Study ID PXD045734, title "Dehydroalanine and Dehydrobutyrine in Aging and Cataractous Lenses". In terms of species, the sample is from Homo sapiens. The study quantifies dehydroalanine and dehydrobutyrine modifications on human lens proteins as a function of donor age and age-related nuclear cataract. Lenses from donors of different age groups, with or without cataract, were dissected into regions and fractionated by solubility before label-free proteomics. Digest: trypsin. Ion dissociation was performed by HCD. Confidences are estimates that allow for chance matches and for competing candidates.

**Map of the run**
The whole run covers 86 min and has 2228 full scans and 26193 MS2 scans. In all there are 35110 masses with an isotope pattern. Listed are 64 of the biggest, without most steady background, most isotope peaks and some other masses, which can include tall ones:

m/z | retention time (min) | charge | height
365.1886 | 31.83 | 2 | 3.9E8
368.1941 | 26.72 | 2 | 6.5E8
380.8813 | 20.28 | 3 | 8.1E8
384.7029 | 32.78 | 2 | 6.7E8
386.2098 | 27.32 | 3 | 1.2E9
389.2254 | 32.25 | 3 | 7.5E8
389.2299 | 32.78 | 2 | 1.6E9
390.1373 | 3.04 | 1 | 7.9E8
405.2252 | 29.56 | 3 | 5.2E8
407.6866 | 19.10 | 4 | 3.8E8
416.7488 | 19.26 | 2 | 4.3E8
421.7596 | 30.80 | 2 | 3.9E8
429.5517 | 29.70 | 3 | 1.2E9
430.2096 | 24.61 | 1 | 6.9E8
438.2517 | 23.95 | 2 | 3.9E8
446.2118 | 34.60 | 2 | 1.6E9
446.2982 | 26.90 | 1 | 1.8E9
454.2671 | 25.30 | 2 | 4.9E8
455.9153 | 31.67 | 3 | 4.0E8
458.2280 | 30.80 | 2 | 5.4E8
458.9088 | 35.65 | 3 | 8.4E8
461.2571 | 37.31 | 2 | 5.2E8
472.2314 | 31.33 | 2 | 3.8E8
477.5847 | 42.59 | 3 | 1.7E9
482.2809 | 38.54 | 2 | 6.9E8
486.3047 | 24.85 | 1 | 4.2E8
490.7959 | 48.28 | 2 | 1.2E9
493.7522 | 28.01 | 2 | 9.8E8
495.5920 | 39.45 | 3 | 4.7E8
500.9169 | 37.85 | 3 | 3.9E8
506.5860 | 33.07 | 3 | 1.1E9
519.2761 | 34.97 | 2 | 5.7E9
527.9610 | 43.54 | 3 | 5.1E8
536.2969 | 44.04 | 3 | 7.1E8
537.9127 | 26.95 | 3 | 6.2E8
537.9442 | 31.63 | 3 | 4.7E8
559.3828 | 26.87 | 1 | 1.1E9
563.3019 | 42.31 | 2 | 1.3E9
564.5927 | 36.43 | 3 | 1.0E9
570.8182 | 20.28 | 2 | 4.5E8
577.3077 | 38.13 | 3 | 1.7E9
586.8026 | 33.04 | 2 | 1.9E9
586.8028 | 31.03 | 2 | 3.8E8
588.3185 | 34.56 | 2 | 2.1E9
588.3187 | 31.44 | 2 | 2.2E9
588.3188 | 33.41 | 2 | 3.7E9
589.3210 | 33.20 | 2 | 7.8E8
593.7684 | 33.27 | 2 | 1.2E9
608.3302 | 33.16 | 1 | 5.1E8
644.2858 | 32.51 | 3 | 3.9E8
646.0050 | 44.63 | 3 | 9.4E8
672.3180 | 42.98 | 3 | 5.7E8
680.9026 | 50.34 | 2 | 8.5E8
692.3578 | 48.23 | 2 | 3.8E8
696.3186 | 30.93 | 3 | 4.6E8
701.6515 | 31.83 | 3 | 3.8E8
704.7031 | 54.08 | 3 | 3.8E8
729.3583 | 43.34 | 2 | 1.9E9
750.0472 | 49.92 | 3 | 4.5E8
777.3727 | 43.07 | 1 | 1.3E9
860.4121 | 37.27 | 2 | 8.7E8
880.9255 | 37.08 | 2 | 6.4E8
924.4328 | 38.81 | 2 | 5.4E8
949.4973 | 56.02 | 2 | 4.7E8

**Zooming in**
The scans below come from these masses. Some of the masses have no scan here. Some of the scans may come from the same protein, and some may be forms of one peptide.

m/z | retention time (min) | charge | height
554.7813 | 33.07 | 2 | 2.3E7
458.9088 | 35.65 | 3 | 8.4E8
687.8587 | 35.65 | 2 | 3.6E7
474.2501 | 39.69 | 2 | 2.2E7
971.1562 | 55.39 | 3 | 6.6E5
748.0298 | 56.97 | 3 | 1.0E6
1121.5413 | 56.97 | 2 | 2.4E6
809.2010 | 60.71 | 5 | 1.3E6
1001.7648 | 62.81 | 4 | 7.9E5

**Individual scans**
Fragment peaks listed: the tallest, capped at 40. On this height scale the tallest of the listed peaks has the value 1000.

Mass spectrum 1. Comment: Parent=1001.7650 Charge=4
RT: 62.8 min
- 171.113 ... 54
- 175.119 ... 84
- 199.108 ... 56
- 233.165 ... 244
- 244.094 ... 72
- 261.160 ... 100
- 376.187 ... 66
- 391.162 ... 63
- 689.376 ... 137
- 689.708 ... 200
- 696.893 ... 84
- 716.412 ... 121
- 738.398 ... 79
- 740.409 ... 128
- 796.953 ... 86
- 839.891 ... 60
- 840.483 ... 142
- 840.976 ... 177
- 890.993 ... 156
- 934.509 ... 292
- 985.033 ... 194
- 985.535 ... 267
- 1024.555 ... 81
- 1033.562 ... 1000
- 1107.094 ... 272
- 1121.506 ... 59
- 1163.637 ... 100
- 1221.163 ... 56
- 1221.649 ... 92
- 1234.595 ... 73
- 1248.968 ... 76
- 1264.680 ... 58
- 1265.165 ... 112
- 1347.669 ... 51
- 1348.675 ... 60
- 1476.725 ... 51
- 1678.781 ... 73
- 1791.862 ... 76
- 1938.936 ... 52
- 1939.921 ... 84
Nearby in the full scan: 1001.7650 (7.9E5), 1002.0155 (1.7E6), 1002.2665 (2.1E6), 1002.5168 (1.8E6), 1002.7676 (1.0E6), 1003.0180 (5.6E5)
Proposed peptides:
1. LFDQFFGEHLLESDLFPTSTSLSPFYLRPPSFLR (prob. 99%)
Source protein: Alpha-crystallin B chain (CRYAB, P02511)
Fragment assignments: y1 +R at 175.119, y6 at 716.412, y11++ at 696.893, y12++ +S at 740.409, y13++ +L at 796.953, y15++ +TS at 890.993, y16++ +S at 934.509, y17++ +T at 985.033, y18++ +P at 1033.562, y18+++ at 689.376, y19++ +F at 1107.094, y19+++ at 738.398, y20++ +L at 1163.637, y21++ +D at 1221.163, y22++ +S at 1264.680, b2 +LF at 261.160, b3 +D at 376.187, b9 at 1121.506, b10 +L at 1234.595, b11 +L at 1347.669, b12 +E at 1476.725, b14 +SD at 1678.781, b14++ at 839.891, b15 +L at 1791.862, b16 +F at 1938.936, y18-H2O++ at 1024.555, a2 at 233.165, internal-PT-CO at 171.113, internal-PT at 199.108, internal-DQ at 244.094, internal-FDQ at 391.162, y18+++ iso1 at 689.708, y17++ iso1 at 985.535, b11 iso1 at 1348.675

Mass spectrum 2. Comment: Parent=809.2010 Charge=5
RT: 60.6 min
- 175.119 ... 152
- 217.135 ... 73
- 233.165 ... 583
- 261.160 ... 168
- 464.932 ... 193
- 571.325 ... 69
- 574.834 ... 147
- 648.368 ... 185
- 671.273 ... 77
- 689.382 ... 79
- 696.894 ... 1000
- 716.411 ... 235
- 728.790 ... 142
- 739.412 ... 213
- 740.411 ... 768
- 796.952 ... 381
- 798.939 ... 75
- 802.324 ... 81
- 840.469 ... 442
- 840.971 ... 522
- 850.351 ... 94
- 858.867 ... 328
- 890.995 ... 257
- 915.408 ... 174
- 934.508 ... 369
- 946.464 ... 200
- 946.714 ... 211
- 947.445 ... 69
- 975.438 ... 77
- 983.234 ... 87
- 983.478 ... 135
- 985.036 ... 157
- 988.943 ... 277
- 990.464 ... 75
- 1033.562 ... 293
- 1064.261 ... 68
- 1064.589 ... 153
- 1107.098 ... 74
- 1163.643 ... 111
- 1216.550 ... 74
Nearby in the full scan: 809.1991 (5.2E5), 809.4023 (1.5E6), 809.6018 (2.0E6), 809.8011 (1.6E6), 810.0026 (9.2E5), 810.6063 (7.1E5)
Proposed peptides:
1. LFDQFFGEHLLESDLFPTSTSLSPFYLRPPSFLR + a calcium ion in place of two protons (+37.947 Da) (site open) (prob. 40%)
Source protein: Alpha-crystallin B chain (CRYAB, P02511), if the peptide is right
Fragment assignments: y1 +R at 175.119, y6 at 716.411, y9++ +YLR at 574.834, y10++ +F at 648.368, y11++ +P at 696.894, y11+++ at 464.932, y12++ +S at 740.411, y13++ +L at 796.952, y14++ +S at 840.469, y15++ +T at 890.995, y16++ +S at 934.508, y17++ +T at 985.036, y18++ +P at 1033.562, y18+++ at 689.382, y19++ +F at 1107.098, y20++ +L at 1163.643, b2 +LF at 261.160, b14++ at 858.867, b15++ +L at 915.408, b16++ +F at 988.943, b14-NH3++ at 850.351, b21-H2O++ at 1216.550, a2 at 233.165, y14++ iso1 at 840.971

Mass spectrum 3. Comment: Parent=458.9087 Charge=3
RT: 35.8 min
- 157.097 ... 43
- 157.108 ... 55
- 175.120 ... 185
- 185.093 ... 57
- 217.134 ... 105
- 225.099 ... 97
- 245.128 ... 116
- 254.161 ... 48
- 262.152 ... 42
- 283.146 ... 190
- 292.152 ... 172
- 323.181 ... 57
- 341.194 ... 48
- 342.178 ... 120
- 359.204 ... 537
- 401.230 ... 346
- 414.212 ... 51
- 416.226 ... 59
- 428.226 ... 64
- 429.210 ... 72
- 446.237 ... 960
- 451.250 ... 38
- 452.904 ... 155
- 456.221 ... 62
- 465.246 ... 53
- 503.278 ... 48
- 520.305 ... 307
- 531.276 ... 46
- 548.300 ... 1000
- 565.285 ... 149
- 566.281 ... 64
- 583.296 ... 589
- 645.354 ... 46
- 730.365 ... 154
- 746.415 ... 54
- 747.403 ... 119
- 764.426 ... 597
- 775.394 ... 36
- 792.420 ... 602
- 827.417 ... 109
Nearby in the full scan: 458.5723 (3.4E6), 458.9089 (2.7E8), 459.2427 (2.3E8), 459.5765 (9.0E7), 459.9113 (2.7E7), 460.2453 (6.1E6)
Proposed peptides:
1. RPFFPFHSPSR (prob. 99%)
Source protein: Alpha-crystallin B chain (CRYAB, P02511)
Fragment assignments: y1 +R at 175.120, y2 +S at 262.152, y3 +P at 359.204, y4 +S at 446.237, y5 +H at 583.296, y5++ at 292.152, y6 +F at 730.365, y7 +P at 827.417, y7++ at 414.212, b2 +RP at 254.161, b3 +F at 401.230, b4 +F at 548.300, b5 +P at 645.354, b5++ at 323.181, b6 +F at 792.420, b7++ +H at 465.246, y1-H2O at 157.108, y2-NH3 at 245.128, y3-H2O at 341.194, y3-NH3 at 342.178, y4-H2O at 428.226, y4-NH3 at 429.210, y5-H2O at 565.285, y5-H2O++ at 283.146, b4-NH3 at 531.276, b6-NH3 at 775.394, a4 at 520.305, a6 at 764.426, p-H2O+++ at 452.904, internal-SP-CO at 157.097, internal-SP at 185.093, internal-HS at 225.099

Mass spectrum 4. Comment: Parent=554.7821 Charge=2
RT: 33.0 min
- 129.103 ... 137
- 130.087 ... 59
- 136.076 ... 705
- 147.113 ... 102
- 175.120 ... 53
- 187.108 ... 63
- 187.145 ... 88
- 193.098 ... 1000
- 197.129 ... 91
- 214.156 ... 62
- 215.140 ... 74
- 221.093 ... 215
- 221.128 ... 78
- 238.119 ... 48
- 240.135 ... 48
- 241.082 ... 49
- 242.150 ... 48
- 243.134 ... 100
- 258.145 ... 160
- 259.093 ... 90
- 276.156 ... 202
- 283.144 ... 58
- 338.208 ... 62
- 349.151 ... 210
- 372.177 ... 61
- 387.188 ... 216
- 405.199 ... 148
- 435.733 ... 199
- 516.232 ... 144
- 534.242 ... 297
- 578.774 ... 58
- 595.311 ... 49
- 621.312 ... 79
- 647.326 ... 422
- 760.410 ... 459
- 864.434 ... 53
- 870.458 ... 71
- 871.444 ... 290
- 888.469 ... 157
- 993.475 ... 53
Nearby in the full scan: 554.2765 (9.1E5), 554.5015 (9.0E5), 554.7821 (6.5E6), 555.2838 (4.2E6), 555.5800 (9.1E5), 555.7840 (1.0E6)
Proposed peptides:
1. GYQLLEEEK (prob. 99%)
Source protein: Gap junction alpha-8 protein (GJA8, P48165)
Fragment assignments: y1 +K at 147.113, y2 +E at 276.156, y3 +E at 405.199, y4 +E at 534.242, y5 +L at 647.326, y6 +L at 760.410, y7 +Q at 888.469, b2 +GY at 221.093, b3 +Q at 349.151, y1-H2O at 129.103, y1-NH3 at 130.087, y2-H2O at 258.145, y3-H2O at 387.188, y4-H2O at 516.232, y7-H2O at 870.458, y7-NH3 at 871.444, y7-H2O++ at 435.733, a2 at 193.098, internal-QL-CO at 214.156, internal-LE-CO at 215.140, internal-EE-H2O at 241.082, internal-QL at 242.150, internal-LE at 243.134, internal-EE at 259.093, internal-LEE at 372.177, immonium Y at 136.076

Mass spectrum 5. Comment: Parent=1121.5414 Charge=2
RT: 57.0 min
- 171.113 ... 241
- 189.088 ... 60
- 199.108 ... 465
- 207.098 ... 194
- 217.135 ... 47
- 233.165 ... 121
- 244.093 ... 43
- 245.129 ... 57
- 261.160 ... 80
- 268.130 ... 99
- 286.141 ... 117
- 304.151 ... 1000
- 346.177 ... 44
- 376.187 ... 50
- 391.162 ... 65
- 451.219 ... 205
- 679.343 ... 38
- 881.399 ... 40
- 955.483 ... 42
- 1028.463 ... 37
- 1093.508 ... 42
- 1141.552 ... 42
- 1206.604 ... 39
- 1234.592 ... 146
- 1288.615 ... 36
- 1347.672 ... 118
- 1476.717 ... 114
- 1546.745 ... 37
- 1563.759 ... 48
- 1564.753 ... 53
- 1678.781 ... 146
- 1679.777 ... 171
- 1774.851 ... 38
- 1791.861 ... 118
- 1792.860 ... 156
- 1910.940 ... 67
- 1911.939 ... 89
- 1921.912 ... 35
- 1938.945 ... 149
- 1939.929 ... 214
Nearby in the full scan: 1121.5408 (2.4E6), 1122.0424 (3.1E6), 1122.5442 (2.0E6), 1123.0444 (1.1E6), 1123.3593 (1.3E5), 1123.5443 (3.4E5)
Compared with scan 1, this peptide measures about 1761.96 Da lighter. The peaks in common include scan 1's b2, b3, b10, b11, b12, b14, b15 and b16.
Proposed peptides:
1. LFDQFFGEHLLESDLFPTS (prob. 99%)
Source protein: Alpha-crystallin B chain (CRYAB, P02511)
Fragment assignments: y2 +TS at 207.098, y3 +P at 304.151, y4 +F at 451.219, b2 +LF at 261.160, b3 +D at 376.187, b10 at 1234.592, b11 +L at 1347.672, b12 +E at 1476.717, b13 +S at 1563.759, b14 +D at 1678.781, b15 +L at 1791.861, b16 +F at 1938.945, y2-H2O at 189.088, y3-H2O at 286.141, b15-NH3 at 1774.851, b16-NH3 at 1921.912, a2 at 233.165, a10 at 1206.604, a16 at 1910.940, internal-PT-CO at 171.113, internal-PT at 199.108, internal-FP-CO at 217.135, internal-DQ at 244.093, internal-FP at 245.129, internal-FPT at 346.177, internal-FDQ at 391.162, b13 iso1 at 1564.753, b14 iso1 at 1679.777, b15 iso1 at 1792.860, a16 iso1 at 1911.939

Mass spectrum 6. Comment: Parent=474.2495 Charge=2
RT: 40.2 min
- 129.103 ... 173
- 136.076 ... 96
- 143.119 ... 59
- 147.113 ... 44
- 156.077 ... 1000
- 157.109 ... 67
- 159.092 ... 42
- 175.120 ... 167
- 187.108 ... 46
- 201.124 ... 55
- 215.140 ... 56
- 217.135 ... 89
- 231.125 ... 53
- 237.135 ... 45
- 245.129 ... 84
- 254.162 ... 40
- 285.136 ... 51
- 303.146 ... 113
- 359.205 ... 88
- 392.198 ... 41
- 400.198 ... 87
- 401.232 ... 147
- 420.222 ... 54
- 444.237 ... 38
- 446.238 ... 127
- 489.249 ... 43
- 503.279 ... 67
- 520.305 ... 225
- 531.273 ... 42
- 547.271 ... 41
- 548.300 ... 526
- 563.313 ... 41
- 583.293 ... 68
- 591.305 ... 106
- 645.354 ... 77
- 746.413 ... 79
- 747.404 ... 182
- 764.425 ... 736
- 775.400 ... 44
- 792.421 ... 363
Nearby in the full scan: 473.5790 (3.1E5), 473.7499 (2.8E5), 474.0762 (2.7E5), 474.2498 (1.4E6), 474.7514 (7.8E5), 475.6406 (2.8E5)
Relative to scan 3, this peptide measures about 427.22 Da lighter. The peaks in common include that scan's b2, b3, b4, b5 and b6. Moved by the same mass: scan 3's y5 to 156.077 (y1 here), y6 to 303.146 (y2 here), y7 to 400.198 (y3 here).
Proposed peptides:
1. RPFFPFH (prob. 98%)
Source protein: Alpha-crystallin B chain (CRYAB, P02511)
Fragment assignments: y1 +H at 156.077, y2 +F at 303.146, y3 +P at 400.198, y4 +F at 547.271, b2 +RP at 254.162, b3 +F at 401.232, b4 +F at 548.300, b5 +P at 645.354, b6 +F at 792.421, y2-H2O at 285.136, b2-NH3 at 237.135, b4-NH3 at 531.273, b6-NH3 at 775.400, a4 at 520.305, a6 at 764.425, internal-PF-CO at 217.135, internal-PF at 245.129, internal-PFF at 392.198, internal-PFFP at 489.249

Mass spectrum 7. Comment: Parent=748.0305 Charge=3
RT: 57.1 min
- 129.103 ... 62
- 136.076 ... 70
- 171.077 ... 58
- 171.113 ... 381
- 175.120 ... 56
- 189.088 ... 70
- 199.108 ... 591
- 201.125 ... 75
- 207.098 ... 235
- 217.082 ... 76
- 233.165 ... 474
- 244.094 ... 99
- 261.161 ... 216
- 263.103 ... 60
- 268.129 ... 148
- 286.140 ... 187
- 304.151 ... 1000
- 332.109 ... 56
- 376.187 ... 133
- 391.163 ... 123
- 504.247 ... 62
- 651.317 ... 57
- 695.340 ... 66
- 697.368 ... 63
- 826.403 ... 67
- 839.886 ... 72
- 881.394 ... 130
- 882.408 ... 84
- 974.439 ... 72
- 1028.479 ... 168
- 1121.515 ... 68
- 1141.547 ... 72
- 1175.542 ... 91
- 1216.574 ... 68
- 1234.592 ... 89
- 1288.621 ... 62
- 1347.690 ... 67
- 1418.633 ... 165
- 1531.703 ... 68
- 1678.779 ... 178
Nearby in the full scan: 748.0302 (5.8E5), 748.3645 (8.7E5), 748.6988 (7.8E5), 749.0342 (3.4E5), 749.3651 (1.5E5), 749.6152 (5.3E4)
The same neutral mass as scan 5, at another charge and at about the same time. Shared peaks include that scan's b2, b3, b10, b14, y2 and y3.
Proposed peptides:
1. LFDQFFGEHLLESDLFPTS (prob. 99%)
Source protein: Alpha-crystallin B chain (CRYAB, P02511)
Fragment assignments: y2 +TS at 207.098, y3 +P at 304.151, b2 +LF at 261.161, b3 +D at 376.187, b4 +Q at 504.247, b5 +F at 651.317, b9 at 1121.515, b10 +L at 1234.592, b14 at 1678.779, b14++ at 839.886, y2-H2O at 189.088, y3-H2O at 286.140, b10-H2O at 1216.574, a2 at 233.165, internal-PT-CO at 171.113, internal-PT at 199.108, internal-ES at 217.082, internal-DQ at 244.094, internal-FD at 263.103, internal-ESD at 332.109, internal-FDQ at 391.163

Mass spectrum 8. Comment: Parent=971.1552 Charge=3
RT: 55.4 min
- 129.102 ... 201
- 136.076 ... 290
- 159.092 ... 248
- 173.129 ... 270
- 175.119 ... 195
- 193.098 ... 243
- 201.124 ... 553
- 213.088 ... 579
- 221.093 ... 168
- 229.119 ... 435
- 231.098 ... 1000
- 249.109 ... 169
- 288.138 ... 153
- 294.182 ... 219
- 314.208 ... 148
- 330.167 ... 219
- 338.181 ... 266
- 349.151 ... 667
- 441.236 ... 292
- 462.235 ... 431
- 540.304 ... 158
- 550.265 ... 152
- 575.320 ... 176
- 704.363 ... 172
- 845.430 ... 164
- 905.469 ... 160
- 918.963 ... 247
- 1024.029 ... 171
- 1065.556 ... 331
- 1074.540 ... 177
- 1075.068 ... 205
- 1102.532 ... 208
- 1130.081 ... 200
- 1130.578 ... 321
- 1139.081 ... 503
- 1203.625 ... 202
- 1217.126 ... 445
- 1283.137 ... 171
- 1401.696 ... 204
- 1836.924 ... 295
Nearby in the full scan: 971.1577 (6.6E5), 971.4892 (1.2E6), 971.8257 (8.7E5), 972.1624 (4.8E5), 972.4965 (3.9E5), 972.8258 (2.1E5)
Proposed peptides:
1. GYQLLEEEKIVSHYFPLTEVGMVET (prob. 99%)
Source protein: Gap junction alpha-8 protein (GJA8, P48165)
Fragment assignments: y2 +ET at 249.109, b2 +GY at 221.093, b3 +Q at 349.151, b4 +L at 462.235, b5 +L at 575.320, b6 +E at 704.363, b10 at 1203.625, b14++ at 845.430, b15 +F at 1836.924, b15++ at 918.963, b17++ +PL at 1024.029, b19++ +TE at 1139.081, b21++ +VG at 1217.126, y2-H2O at 231.098, y3-H2O at 330.167, b18-H2O++ at 1065.556, b19-H2O++ at 1130.081, a2 at 193.098, internal-EV-CO at 201.124, internal-EV at 229.119, internal-VGM at 288.138, internal-PLTE at 441.236, internal-PLTEV at 540.304, immonium Y at 136.076, b19-H2O++ iso1 at 1130.578

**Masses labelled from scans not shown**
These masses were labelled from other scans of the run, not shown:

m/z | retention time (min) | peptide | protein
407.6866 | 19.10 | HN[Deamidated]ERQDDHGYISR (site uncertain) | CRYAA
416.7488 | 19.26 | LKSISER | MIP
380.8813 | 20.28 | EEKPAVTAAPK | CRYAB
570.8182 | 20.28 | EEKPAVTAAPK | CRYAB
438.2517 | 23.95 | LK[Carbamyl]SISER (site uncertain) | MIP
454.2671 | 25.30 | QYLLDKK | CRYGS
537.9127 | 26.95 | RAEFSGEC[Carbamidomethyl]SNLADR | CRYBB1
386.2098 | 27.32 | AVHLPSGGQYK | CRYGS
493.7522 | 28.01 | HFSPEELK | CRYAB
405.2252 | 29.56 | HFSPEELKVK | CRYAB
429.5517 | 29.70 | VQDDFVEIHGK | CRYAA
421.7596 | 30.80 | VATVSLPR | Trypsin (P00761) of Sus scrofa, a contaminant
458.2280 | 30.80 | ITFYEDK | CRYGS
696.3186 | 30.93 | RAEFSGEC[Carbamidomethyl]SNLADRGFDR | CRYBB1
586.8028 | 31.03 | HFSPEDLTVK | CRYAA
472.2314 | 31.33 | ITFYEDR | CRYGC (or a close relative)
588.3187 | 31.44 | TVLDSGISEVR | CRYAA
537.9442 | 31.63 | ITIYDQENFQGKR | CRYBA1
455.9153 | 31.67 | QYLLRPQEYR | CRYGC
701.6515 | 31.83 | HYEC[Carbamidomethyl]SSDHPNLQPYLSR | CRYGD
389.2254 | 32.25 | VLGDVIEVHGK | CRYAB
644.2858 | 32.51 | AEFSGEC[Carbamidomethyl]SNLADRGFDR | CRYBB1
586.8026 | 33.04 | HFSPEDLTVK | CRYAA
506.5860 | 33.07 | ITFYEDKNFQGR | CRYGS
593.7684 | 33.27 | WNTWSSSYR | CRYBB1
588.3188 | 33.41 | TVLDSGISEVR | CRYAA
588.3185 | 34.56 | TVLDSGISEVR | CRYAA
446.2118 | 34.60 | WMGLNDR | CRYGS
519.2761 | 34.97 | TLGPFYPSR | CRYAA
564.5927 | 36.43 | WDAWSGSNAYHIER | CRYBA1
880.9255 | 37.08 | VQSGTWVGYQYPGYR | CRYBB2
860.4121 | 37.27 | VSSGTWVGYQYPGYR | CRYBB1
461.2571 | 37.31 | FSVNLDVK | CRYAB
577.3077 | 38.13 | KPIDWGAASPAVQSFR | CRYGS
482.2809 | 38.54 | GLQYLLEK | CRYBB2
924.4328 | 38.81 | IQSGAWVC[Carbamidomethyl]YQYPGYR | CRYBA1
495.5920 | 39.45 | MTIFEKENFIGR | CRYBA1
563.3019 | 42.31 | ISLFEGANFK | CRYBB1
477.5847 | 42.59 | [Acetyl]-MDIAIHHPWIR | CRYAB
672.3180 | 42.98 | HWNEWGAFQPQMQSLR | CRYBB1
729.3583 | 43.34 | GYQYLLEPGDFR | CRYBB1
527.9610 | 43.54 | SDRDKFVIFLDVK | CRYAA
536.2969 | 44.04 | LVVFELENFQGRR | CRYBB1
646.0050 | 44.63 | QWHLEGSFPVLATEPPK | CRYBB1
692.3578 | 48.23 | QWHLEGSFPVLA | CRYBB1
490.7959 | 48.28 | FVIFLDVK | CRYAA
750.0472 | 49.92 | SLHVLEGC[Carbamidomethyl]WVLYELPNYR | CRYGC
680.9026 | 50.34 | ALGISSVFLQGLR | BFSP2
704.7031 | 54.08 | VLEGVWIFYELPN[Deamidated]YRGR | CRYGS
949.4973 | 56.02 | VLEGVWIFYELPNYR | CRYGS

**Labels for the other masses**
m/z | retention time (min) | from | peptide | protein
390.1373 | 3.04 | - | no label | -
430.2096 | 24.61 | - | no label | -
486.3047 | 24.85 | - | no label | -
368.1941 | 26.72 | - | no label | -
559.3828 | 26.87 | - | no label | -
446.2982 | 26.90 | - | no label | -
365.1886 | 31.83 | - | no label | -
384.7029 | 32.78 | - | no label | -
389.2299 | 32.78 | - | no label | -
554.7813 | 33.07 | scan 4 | GYQLLEEEK | GJA8
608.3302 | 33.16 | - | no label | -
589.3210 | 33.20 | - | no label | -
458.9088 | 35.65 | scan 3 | RPFFPFHSPSR | CRYAB
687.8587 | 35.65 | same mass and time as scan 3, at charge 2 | RPFFPFHSPSR | CRYAB
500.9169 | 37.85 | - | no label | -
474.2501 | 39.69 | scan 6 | RPFFPFH | CRYAB
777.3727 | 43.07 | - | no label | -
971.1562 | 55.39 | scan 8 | GYQLLEEEKIVSHYFPLTEVGMVET | GJA8
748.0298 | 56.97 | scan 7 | LFDQFFGEHLLESDLFPTS | CRYAB
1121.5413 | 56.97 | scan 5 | LFDQFFGEHLLESDLFPTS | CRYAB
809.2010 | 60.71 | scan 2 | LFDQFFGEHLLESDLFPTSTSLSPFYLRPPSFLR and a calcium ion in place of two protons (+37.947 Da), position not fixed by the fragments (only a guess) | CRYAB, if the peptide is right
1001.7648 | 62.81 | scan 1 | LFDQFFGEHLLESDLFPTSTSLSPFYLRPPSFLR | CRYAB

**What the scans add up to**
- Scans 1, 3, 5, 6 and 7: 4 peptides of Alpha-crystallin B chain (CRYAB, P02511). These scans cover residues 12-56 of its 175 residues. Scan 2 may belong here too.
- Scans 4 and 8: 2 peptides of Gap junction alpha-8 protein (GJA8, P48165). These scans cover residues 265-289 of its 433 residues.